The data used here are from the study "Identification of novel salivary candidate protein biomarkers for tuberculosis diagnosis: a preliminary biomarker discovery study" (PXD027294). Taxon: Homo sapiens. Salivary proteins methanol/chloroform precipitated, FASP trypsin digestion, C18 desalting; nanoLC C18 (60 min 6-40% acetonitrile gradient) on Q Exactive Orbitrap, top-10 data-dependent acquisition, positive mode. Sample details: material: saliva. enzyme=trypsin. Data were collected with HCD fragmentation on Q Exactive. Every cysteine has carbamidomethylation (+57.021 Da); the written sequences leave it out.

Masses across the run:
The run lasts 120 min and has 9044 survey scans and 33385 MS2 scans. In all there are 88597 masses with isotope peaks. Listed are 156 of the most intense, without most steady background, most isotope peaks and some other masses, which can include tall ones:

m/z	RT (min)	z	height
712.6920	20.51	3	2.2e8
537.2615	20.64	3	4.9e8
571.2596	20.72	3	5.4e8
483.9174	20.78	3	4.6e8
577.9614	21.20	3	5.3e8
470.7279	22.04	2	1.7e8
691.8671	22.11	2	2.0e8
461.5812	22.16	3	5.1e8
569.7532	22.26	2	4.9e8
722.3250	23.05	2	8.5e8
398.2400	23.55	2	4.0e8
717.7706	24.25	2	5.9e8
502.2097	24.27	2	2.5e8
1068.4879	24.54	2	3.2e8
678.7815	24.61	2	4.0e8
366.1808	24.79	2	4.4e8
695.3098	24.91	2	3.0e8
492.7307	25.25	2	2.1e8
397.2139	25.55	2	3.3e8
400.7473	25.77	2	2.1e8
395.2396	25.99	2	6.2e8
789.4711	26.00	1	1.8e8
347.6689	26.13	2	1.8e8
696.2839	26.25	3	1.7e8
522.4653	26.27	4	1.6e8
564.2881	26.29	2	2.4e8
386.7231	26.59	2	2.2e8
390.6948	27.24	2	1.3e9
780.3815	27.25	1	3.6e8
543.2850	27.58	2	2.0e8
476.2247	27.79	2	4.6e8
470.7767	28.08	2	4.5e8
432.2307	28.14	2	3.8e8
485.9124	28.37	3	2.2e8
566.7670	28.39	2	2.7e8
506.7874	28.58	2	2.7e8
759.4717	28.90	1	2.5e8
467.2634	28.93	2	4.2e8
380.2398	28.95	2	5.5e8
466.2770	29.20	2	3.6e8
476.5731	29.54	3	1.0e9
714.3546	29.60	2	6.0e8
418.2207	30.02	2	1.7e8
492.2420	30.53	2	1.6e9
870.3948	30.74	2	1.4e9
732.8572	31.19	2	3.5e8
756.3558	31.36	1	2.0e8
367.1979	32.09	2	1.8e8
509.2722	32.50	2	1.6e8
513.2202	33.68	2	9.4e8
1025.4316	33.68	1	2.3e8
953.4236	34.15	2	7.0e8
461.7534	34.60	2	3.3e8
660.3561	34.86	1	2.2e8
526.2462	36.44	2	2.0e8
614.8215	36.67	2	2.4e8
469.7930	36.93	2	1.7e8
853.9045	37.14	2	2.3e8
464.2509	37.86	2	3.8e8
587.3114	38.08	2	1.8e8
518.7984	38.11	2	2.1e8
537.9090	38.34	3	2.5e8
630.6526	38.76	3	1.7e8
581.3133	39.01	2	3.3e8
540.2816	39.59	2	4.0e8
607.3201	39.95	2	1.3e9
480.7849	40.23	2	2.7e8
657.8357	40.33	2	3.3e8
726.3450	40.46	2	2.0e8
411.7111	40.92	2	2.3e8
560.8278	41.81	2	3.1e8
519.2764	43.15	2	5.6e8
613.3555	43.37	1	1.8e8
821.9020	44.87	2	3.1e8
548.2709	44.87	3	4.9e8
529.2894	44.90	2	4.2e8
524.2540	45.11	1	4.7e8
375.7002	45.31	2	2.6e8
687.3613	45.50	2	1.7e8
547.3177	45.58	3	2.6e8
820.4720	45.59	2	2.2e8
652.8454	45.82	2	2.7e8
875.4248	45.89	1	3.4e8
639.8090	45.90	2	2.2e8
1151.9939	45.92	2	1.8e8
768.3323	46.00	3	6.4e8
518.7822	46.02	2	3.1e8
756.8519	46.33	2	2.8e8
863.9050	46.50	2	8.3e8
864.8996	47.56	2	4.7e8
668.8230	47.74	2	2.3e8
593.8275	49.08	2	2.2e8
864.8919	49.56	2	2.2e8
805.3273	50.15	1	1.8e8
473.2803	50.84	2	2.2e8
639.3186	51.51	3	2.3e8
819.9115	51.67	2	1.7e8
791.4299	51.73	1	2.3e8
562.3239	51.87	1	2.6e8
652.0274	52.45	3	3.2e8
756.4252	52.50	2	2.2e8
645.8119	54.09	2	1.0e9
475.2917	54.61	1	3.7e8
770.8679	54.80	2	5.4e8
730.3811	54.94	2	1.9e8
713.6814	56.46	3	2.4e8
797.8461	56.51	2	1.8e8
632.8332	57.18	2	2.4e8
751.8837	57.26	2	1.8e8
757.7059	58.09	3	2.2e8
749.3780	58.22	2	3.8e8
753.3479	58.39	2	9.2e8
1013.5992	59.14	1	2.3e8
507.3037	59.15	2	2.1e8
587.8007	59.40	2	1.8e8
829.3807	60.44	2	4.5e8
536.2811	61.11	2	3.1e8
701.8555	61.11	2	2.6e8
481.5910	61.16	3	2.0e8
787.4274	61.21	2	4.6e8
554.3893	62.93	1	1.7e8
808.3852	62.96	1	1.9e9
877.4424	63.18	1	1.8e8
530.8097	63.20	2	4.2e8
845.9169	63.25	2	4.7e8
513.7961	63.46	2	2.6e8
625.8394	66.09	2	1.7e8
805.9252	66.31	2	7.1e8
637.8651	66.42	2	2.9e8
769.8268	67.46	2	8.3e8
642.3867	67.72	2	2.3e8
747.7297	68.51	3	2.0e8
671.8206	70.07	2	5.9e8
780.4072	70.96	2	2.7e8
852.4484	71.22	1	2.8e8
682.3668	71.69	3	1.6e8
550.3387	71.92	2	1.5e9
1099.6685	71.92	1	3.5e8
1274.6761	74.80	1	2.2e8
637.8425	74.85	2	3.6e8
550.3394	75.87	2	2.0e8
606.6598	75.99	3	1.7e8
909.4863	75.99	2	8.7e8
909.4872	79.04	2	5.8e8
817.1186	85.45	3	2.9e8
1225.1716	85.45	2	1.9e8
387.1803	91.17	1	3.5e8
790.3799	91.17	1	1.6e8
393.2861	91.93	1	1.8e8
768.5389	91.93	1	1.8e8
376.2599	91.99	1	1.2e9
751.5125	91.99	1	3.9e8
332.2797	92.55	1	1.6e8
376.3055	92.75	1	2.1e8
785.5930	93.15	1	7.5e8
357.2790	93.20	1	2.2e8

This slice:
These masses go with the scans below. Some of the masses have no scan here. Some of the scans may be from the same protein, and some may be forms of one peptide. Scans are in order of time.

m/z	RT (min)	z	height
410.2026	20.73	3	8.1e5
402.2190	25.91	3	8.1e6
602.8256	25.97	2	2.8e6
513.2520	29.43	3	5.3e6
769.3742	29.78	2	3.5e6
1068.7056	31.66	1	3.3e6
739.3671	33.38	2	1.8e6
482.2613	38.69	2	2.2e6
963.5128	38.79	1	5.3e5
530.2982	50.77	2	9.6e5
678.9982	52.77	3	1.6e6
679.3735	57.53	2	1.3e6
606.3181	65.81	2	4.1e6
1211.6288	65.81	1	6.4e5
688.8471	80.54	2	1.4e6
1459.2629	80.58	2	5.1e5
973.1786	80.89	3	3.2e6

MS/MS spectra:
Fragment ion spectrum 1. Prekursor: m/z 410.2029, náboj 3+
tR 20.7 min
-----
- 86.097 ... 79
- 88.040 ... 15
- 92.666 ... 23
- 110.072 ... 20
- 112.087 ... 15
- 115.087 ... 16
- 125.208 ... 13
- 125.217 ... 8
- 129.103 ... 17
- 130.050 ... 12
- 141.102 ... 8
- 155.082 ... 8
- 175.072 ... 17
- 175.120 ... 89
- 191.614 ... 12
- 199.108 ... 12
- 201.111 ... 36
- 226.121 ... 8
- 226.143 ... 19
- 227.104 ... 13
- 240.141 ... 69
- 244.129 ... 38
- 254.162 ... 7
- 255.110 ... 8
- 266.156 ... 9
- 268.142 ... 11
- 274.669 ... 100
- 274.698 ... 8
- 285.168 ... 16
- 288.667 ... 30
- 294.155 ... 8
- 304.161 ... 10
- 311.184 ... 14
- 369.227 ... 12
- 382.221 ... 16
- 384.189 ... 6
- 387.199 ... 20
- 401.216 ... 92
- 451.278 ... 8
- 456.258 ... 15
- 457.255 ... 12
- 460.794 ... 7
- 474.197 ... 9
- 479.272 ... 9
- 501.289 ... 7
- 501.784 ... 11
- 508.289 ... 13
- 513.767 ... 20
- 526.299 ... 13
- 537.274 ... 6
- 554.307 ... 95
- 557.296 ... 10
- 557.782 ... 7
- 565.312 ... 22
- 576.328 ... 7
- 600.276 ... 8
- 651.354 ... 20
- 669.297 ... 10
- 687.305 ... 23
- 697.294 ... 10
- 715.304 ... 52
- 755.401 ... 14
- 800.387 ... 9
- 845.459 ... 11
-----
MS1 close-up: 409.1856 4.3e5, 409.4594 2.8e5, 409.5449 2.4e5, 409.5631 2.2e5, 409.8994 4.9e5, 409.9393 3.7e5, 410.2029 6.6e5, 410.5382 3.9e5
Possible sequences:
1) DSN[+0.9840]RPSGIPER: 99%
Ions assigned:
401.216 → y3
175.120 → y1
86.097 → L/I immonium
715.304 → b7
201.111 → y3++
687.305 → a7
513.767 → y9++
175.072 → a2
88.040 → a1
456.258 → y8++
112.087 → R-NH3 immonium
755.401 → y7
304.161 → y2
557.296 → y10++
697.294 → b7-H2O
474.197 → b4
384.189 → y3-NH3

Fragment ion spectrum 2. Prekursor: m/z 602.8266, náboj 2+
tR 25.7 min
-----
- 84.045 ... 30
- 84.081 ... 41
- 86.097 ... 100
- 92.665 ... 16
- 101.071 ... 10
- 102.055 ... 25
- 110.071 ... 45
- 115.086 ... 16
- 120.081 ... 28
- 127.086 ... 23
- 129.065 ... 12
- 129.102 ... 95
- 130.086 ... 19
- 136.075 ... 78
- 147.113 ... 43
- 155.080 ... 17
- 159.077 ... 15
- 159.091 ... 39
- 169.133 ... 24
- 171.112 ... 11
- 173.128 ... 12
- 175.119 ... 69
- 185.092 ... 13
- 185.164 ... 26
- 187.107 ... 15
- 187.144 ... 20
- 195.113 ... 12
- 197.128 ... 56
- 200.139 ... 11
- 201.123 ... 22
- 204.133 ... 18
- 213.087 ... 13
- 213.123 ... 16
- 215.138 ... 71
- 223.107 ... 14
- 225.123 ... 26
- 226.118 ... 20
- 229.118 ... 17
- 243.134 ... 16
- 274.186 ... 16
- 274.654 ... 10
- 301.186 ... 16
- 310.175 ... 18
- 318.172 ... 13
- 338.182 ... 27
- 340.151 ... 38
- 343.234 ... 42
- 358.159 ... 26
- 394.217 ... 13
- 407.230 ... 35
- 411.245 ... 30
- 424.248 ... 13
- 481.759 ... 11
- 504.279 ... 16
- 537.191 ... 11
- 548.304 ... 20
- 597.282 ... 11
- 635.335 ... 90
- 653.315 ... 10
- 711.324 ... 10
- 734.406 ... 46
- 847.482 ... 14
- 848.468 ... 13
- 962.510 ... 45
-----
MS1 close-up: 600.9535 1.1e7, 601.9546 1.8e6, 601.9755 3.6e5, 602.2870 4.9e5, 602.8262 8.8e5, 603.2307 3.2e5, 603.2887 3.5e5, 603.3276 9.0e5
Possible sequences:
1) ELDLVSHHVR: 99%
Ions assigned:
86.097 → L/I immonium
635.335 → y5
215.138 → a2
175.119 → y1
734.406 → y6
110.071 → H immonium
962.510 → y8
340.151 → b3-H2O
411.245 → y3
84.045 → E-H2O immonium
358.159 → b3
225.123 → b2-H2O
102.055 → a1
201.123 → internal LD-CO
548.304 → y4
229.118 → internal LD
274.186 → y2
243.134 → b2
187.107 → internal VS
847.482 → y7
318.172 → y5++
394.217 → y3-NH3
424.248 → y7++
481.759 → y8++

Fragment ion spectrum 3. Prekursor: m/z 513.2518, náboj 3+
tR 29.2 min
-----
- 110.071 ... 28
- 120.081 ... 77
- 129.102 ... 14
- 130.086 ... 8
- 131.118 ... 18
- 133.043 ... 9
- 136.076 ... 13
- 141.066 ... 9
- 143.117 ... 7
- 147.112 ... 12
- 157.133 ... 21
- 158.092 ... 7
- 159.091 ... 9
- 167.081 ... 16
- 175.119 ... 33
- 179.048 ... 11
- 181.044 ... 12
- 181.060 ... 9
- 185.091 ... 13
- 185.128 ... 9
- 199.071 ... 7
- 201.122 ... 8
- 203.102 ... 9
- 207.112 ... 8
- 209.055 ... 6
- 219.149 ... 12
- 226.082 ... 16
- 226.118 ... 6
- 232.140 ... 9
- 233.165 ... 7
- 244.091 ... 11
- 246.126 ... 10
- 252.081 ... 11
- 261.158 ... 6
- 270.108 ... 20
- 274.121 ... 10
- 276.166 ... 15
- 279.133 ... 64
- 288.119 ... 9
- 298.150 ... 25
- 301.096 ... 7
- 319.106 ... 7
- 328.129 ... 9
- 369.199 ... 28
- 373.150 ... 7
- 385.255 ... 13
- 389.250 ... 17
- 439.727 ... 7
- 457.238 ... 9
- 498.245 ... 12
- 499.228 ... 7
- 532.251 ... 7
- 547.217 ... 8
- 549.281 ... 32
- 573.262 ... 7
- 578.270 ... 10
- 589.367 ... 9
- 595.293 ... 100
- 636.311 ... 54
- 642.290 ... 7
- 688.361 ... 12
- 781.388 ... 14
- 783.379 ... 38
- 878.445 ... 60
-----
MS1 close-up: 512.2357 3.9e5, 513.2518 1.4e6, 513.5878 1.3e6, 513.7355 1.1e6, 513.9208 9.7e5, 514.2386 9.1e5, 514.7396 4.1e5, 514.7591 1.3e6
Possible sequences:
1) LCGTEVPSVPEHGR: 99%
Ions assigned:
595.293 → y5
878.445 → y8
175.119 → y1
369.199 → y3
110.071 → H immonium
298.150 → y5++
270.108 → internal GTE-H2O
781.388 → y7
498.245 → y4
274.121 → b2
578.270 → y5-NH3
246.126 → a2
288.119 → internal GTE
133.043 → C(cam) immonium
232.140 → y2
319.106 → internal CGT
301.096 → internal CGT-H2O
158.092 → y1-NH3
439.727 → y8++
642.290 → b6-H2O

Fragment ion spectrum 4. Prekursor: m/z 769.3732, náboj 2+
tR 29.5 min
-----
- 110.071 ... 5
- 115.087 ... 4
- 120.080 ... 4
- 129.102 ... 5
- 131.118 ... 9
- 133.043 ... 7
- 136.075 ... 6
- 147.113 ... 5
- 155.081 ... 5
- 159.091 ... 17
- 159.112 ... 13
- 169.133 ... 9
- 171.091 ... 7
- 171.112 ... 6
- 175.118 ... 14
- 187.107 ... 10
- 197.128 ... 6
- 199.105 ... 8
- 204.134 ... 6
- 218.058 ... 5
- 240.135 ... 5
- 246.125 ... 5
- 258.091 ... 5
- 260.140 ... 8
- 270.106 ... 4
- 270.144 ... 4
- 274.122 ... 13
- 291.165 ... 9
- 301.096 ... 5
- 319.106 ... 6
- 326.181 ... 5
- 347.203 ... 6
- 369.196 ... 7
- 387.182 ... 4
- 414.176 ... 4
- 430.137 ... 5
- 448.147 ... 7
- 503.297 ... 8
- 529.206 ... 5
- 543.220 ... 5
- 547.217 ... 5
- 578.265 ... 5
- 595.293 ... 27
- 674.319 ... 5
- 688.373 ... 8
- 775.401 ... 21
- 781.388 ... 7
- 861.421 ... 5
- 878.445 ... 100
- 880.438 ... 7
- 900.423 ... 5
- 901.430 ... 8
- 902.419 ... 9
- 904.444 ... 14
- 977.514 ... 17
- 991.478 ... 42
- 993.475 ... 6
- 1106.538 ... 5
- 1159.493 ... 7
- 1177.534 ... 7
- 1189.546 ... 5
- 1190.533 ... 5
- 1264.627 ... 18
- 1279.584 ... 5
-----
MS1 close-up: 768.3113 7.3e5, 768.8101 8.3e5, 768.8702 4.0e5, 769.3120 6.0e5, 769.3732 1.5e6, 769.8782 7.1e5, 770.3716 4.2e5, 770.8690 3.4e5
The same neutral mass as scan 3, at another charge and at about the same time. Recurring here: scan 3's b2, y1, y3, y5, y7 and y8.
Possible sequences:
1) LCGTEVPSVPEHGR: 99%
Ions assigned:
878.445 → y8
595.293 → y5
1264.627 → y12
977.514 → y9
175.118 → y1
274.122 → b2
448.147 → internal CGTE
133.043 → C(cam) immonium
369.196 → y3
781.388 → y7
319.106 → internal CGT
1106.538 → y10
110.071 → H immonium
861.421 → y8-NH3
578.265 → y5-NH3
543.220 → b5-H2O
246.125 → a2
301.096 → internal CGT-H2O
414.176 → b4-H2O

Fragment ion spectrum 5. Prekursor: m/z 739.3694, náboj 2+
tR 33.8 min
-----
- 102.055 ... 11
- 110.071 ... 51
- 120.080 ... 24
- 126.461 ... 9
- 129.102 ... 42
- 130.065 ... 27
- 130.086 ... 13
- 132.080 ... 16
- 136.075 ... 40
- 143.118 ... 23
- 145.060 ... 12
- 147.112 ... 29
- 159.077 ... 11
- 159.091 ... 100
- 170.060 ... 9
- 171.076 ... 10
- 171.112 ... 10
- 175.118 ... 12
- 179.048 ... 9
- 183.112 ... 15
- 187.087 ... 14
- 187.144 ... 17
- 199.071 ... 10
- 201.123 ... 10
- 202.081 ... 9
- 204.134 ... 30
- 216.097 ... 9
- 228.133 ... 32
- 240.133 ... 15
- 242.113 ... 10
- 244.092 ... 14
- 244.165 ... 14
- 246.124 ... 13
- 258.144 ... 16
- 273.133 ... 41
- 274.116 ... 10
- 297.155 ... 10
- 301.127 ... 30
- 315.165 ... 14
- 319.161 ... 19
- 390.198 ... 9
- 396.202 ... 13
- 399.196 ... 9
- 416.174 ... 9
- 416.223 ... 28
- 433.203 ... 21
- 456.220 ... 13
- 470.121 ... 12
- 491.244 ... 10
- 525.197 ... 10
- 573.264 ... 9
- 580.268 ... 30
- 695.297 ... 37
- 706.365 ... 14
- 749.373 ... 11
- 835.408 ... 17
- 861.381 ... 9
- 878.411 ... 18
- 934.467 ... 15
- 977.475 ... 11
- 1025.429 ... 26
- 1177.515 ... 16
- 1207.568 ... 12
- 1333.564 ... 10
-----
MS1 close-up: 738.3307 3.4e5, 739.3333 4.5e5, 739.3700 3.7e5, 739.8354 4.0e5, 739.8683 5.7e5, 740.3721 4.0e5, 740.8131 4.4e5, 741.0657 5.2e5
Possible sequences:
1) INSWVESK[+43.0058]TNEK: 85%
Ions assigned:
159.091 → W immonium
129.102 → y1-H2O
228.133 → b2
147.112 → y1
878.411 → y7
258.144 → y2-H2O
315.165 → b3
130.086 → y1-NH3
102.055 → E immonium
977.475 → y8
749.373 → y6
491.244 → y4
297.155 → b3-H2O
861.381 → y7-NH3
390.198 → y3

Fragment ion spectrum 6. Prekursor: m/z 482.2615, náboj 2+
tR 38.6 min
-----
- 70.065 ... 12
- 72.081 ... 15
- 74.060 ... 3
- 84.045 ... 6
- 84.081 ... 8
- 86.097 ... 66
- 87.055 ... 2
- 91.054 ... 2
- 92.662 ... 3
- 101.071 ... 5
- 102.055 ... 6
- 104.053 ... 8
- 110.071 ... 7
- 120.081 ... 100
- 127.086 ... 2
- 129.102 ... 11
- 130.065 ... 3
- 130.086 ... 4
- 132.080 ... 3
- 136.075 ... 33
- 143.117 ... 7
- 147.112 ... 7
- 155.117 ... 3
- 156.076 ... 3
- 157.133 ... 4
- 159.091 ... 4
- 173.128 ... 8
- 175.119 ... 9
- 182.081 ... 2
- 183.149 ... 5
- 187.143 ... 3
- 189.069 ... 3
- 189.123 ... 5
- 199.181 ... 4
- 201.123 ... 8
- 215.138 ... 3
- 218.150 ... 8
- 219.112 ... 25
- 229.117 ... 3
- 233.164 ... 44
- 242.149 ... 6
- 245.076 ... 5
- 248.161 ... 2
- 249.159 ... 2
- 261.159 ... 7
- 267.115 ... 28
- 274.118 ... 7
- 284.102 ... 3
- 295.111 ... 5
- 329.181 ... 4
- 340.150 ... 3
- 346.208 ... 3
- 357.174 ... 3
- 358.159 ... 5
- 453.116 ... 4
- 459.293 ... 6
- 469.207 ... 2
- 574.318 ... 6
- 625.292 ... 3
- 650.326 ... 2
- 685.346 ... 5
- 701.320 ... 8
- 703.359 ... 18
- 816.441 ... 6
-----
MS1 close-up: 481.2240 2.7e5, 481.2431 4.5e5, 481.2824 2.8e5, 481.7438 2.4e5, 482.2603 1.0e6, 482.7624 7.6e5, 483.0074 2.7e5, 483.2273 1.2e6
Possible sequences:
1) FLEDLQAK: 99%
Ions assigned:
120.081 → F immonium
86.097 → L/I immonium
233.164 → a2
703.359 → y6
129.102 → y1-H2O
84.081 → K-NH3 immonium
201.123 → y2-NH3
218.150 → y2
147.112 → y1
261.159 → b2
102.055 → E immonium
816.441 → y7
574.318 → y5
242.149 → internal LQ
459.293 → y4
84.045 → E-H2O immonium
358.159 → internal LED
245.076 → internal ED
101.071 → Q immonium
685.346 → y6-H2O
329.181 → y3-NH3
130.086 → y1-NH3
357.174 → internal DLQ
340.150 → internal LED-H2O
346.208 → y3
229.117 → internal DL

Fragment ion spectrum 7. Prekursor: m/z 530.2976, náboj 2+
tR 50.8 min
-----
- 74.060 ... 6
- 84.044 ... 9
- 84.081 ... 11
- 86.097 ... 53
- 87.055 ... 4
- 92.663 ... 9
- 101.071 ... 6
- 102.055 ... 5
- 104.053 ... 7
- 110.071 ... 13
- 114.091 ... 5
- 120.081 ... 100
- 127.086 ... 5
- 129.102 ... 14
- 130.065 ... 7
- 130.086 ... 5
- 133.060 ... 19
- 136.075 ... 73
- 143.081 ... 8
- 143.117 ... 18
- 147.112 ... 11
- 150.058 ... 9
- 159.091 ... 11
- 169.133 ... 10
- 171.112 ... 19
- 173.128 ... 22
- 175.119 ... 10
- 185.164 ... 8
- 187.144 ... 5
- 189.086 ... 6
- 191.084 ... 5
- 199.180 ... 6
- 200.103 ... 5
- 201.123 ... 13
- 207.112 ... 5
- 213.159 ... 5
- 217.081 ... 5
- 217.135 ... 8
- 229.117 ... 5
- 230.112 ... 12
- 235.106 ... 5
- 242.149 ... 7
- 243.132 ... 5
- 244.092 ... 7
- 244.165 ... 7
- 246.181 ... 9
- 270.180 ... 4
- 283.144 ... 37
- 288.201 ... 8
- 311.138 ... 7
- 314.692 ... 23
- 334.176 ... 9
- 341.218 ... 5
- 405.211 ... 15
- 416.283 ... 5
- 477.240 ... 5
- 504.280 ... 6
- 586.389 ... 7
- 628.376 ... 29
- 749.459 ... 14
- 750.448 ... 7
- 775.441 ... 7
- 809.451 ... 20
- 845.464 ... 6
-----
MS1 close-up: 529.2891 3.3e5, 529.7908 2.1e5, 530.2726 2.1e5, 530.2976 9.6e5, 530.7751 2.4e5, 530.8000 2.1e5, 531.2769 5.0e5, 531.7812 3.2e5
Possible sequences:
1) FYYAVAVVK: 75%
Ions assigned:
120.081 → F immonium
136.075 → Y immonium
283.144 → a2
405.211 → internal YAVA
749.459 → y7
129.102 → y1-H2O
84.081 → K-NH3 immonium
147.112 → y1
246.181 → y2
334.176 → internal YAV
586.389 → y6
242.149 → internal AVA
311.138 → b2
416.283 → y4
130.086 → y1-NH3
341.218 → internal AVAV
270.180 → internal VAV

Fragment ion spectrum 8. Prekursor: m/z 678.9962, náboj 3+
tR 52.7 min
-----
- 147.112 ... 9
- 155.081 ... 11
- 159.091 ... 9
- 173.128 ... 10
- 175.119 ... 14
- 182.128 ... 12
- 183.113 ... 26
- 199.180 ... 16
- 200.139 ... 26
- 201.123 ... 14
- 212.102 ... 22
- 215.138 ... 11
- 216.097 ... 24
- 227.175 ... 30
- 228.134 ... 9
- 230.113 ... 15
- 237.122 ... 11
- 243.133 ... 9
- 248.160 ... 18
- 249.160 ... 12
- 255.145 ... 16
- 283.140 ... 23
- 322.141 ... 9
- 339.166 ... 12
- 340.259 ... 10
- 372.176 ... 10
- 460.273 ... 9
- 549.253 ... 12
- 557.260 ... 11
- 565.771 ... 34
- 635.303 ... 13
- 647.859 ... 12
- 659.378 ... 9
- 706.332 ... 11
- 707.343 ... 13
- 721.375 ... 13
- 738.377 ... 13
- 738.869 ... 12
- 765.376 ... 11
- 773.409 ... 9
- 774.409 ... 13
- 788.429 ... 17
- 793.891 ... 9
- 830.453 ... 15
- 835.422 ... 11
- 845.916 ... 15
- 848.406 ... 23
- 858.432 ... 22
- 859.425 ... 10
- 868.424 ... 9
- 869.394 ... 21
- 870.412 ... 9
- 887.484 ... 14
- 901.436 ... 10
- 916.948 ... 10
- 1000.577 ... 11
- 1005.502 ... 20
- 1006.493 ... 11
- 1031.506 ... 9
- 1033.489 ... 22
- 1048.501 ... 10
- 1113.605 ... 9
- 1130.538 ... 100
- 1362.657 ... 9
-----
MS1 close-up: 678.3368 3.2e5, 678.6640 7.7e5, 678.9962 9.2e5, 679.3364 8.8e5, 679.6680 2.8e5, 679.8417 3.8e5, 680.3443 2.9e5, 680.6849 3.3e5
Possible sequences: no confident match

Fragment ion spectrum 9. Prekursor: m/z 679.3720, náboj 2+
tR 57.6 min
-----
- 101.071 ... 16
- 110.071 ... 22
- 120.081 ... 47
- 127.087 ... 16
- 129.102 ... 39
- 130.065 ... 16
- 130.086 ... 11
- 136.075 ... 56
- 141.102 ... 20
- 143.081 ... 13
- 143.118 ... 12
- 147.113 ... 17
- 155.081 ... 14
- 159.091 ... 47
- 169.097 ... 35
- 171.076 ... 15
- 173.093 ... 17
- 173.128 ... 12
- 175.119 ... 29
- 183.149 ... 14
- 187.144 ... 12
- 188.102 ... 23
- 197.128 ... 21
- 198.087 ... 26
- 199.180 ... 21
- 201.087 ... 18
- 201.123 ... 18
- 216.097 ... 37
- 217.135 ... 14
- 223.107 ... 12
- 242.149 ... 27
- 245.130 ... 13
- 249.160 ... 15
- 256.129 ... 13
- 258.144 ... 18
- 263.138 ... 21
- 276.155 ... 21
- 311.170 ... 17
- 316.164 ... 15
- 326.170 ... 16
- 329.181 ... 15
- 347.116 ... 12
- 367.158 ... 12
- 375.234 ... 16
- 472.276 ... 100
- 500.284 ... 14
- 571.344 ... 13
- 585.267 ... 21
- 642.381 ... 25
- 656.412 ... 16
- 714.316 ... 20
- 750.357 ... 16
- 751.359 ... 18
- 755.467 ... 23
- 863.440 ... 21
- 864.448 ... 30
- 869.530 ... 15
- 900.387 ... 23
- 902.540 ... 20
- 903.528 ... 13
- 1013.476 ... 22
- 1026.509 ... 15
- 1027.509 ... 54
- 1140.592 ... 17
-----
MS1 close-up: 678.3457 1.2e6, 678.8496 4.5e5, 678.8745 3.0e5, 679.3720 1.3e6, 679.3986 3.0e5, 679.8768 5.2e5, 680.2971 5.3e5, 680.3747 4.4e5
Possible sequences:
1) EASPAFLAVPVEK: 99%
Ions assigned:
472.276 → y4
120.081 → F immonium
129.102 → y1-H2O
642.381 → y6
755.467 → y7
276.155 → y2
585.267 → b6-H2O
902.540 → y8
258.144 → y2-H2O
201.087 → b2
173.093 → a2
147.113 → y1
326.170 → internal PVE
316.164 → internal PAF
500.284 → internal PAFLA
571.344 → y5
256.129 → internal ASP
367.158 → b4-H2O
130.086 → y1-NH3

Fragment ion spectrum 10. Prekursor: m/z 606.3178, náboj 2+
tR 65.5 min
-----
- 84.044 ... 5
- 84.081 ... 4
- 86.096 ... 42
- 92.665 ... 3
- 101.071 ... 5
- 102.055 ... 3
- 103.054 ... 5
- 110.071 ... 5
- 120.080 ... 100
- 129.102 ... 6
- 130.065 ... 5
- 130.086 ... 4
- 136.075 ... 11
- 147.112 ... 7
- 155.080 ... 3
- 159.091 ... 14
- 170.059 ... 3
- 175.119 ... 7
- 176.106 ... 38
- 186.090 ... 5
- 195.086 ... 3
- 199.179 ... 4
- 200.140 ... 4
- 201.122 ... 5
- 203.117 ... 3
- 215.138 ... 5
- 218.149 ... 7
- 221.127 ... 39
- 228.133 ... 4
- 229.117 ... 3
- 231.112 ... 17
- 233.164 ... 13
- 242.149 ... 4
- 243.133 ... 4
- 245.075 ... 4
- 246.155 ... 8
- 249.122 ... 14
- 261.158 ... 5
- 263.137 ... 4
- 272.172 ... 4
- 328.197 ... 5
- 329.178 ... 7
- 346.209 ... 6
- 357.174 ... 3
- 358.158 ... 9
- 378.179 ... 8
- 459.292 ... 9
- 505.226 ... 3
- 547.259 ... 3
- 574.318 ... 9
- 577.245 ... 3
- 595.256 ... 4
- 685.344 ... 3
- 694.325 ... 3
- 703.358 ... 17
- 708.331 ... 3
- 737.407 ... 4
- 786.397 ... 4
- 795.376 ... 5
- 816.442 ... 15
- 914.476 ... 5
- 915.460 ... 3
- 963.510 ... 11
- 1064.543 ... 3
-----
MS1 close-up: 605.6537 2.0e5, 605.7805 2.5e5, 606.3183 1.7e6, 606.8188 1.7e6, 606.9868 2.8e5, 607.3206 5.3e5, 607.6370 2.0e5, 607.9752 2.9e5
Compared with scan 6, the neutral mass is about 248.11 Da heavier. Recurring here: scan 6's y1, y2, y3, y4, y5, y6 and y7.
Possible sequences:
1) FTFLEDLQAK: 99%
Ions assigned:
120.080 → F immonium
86.096 → L/I immonium
221.127 → a2
231.112 → b2-H2O
703.358 → y6
816.442 → y7
249.122 → b2
233.164 → internal FL-CO
963.510 → y8
574.318 → y5
358.158 → internal LED
459.292 → y4
378.179 → b3-H2O
218.149 → y2
329.178 → y3-NH3
147.112 → y1
129.102 → y1-H2O
346.209 → y3
201.122 → y2-NH3
215.138 → internal LE-CO
261.158 → internal FL
84.044 → E-H2O immonium
328.197 → y3-H2O
101.071 → Q immonium
245.075 → internal ED
200.140 → y2-H2O
84.081 → K-NH3 immonium
242.149 → internal LQ
130.086 → y1-NH3
243.133 → internal LE
685.344 → y6-H2O
229.117 → internal DL
357.174 → internal DLQ
505.226 → internal FLED
102.055 → E immonium

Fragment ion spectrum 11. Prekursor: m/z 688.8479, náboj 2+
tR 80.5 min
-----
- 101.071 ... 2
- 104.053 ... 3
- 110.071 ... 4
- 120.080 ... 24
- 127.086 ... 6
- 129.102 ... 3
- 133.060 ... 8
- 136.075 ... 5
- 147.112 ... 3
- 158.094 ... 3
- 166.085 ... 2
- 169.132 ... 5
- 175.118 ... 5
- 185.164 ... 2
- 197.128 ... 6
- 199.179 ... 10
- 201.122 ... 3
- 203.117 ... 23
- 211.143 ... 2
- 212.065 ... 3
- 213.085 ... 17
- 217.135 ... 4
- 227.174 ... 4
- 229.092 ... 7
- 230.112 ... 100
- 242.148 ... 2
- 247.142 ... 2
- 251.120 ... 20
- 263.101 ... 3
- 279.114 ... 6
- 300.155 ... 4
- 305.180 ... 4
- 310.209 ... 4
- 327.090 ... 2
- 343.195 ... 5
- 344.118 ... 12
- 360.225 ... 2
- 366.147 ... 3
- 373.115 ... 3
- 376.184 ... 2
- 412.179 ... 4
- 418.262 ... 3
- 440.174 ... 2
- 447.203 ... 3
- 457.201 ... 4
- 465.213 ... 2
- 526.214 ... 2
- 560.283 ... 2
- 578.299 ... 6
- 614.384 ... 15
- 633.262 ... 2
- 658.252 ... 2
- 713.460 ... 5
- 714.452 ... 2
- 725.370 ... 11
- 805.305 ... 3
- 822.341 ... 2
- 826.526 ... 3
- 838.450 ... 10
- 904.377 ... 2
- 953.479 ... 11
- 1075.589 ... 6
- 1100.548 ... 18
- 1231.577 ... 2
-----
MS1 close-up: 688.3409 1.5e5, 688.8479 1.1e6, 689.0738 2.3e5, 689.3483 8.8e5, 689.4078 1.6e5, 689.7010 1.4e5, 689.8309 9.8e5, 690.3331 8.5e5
Possible sequences:
1) NNDLSMFVLLPN: 99%
Ions assigned:
230.112 → y2
120.080 → F immonium
251.120 → internal MF-CO
213.085 → y2-NH3
344.118 → b3
199.179 → internal LL-CO
133.060 → y1
229.092 → b2
279.114 → internal MF
343.195 → y3
457.201 → b4
227.174 → internal LL
212.065 → b2-NH3
104.053 → M immonium
201.122 → internal LS
366.147 → internal SMF
658.252 → b6-NH3
904.377 → b8-NH3
465.213 → internal SMFV
211.143 → internal LP
327.090 → b3-NH3
440.174 → b4-NH3
822.341 → b7
247.142 → internal FV
360.225 → internal FVL

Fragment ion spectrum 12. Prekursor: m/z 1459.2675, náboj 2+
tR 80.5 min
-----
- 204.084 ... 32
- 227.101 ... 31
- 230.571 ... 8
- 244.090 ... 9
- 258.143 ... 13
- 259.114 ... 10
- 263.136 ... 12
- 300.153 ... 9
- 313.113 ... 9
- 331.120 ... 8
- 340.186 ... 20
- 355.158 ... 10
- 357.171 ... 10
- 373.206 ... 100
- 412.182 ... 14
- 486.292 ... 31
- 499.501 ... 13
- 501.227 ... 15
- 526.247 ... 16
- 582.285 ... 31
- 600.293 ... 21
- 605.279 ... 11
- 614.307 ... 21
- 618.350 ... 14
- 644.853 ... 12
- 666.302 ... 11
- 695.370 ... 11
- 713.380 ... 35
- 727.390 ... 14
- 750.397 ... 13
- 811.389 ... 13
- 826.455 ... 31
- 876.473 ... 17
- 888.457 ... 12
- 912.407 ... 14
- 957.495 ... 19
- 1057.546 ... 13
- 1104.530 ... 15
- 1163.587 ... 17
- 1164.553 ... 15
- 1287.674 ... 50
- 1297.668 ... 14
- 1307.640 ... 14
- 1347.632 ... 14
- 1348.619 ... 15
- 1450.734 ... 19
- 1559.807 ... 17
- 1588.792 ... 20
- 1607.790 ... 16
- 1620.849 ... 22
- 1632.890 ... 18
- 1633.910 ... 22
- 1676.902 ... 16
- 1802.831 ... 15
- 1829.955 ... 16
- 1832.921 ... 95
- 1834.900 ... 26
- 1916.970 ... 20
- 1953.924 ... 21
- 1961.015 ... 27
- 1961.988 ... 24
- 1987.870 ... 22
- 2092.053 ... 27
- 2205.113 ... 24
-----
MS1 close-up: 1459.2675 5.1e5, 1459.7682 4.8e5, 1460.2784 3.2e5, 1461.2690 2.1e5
Possible sequences:
1) AVDQSVLLMKPDAELSASSVYNLLPEK: 90%
Ions assigned:
373.206 → y3
1832.921 → y17
713.380 → b7
826.455 → b8
582.285 → b6-H2O
227.101 → internal PE
486.292 → y4
2092.053 → y19
1961.015 → y18
2205.113 → b21
1620.849 → y15
600.293 → b6
340.186 → internal LPE
957.495 → b9
1450.734 → prec-NH3++
876.473 → y7
526.247 → internal PDAEL
501.227 → b5
1297.668 → b12
258.143 → a3
263.136 → internal VY
695.370 → b7-H2O
244.090 → internal DQ

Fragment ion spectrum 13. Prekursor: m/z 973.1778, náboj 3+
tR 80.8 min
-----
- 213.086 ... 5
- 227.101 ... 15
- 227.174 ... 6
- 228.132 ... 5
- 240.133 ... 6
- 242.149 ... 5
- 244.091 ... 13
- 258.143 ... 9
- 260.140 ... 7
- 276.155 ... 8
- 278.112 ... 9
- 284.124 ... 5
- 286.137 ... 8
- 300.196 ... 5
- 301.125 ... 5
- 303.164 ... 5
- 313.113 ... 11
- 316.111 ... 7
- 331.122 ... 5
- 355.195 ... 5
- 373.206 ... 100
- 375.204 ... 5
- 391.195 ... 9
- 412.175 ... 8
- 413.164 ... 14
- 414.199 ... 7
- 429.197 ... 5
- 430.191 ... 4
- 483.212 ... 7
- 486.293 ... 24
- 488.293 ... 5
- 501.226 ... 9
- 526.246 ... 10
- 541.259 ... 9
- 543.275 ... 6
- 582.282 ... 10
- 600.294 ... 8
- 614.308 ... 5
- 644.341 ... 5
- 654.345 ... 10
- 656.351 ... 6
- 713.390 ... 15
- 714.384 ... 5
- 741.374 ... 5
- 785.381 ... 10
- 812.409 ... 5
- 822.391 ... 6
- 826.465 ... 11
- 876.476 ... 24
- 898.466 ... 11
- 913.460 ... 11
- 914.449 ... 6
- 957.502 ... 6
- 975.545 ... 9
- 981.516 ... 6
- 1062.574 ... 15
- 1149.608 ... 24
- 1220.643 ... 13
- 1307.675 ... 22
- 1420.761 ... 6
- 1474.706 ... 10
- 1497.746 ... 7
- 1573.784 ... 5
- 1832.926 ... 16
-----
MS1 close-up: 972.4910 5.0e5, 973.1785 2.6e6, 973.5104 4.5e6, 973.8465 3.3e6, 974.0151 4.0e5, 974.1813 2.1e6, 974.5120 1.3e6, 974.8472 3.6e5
Same neutral mass as scan 12, in a different charge state and at about the same time. Shared peaks include that scan's b6, b7, b8, b9, y3, y4, y7 and y17.
Possible sequences:
1) AVDQSVLLMKPDAELSASSVYNLLPEK: 99%
Ions assigned:
373.206 → y3
1149.608 → y10
486.293 → y4
876.476 → y7
1307.675 → y12
1832.926 → y17
227.101 → internal PE
1062.574 → y9
713.390 → b7
413.164 → internal PDAE
1220.643 → y11
244.091 → internal DQ
313.113 → internal DQS-H2O
826.465 → b8
526.246 → internal PDAEL
582.282 → b6-H2O
654.345 → y12++
258.143 → a3
501.226 → b5
975.545 → y8
391.195 → internal YNL
278.112 → internal YN
600.294 → b6
276.155 → y2
286.137 → b3
1497.746 → b14
414.199 → b4
260.140 → internal MK
316.111 → internal DAE
483.212 → b5-H2O
957.502 → b9
1420.761 → y13
227.174 → internal LL
429.197 → internal DAEL
331.122 → internal DQS
355.195 → y3-H2O
284.124 → internal PDA
228.132 → internal NL
213.086 → internal PD
430.191 → internal VDQS

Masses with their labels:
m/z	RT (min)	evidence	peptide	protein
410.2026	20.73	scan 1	DSN[+0.9840]RPSGIPER	IGLV3-9 (or a close relative)
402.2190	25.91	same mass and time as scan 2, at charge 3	ELDLVSHHVR	NUCB2
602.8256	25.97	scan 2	ELDLVSHHVR	NUCB2
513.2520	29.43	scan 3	LCGTEVPSVPEHGR	A2M
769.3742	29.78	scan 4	LCGTEVPSVPEHGR	A2M
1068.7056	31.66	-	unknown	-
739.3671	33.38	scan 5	INSWVESK[+43.0058]TNEK	SERPINB13
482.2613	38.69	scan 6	FLEDLQAK	SERPINB13
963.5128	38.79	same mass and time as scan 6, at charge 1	FLEDLQAK	SERPINB13
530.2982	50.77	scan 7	FYYAVAVVK (uncertain)	TF, if the peptide is right
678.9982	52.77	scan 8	unknown	-
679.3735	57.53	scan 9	EASPAFLAVPVEK	A2M
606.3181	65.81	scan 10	FTFLEDLQAK	SERPINB13
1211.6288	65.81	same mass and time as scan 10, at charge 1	FTFLEDLQAK	SERPINB13
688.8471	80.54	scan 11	NNDLSMFVLLPN	SERPINB13
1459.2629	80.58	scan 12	AVDQSVLLMKPDAELSASSVYNLLPEK	A2M
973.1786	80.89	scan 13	AVDQSVLLMKPDAELSASSVYNLLPEK	A2M

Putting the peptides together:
- Scans 3, 4, 9, 12 and 13: 3 peptides of Alpha-2-macroglobulin (A2M, P01023). These scans cover residues 599-625, 829-841 and 882-895 of its 1474 residues.
- Scans 5, 6, 10 and 11: 4 peptides of Serpin B13 (SERPINB13, Q9UIV8). These scans cover residues 148-159, 222-231 and 239-250 of its 391 residues.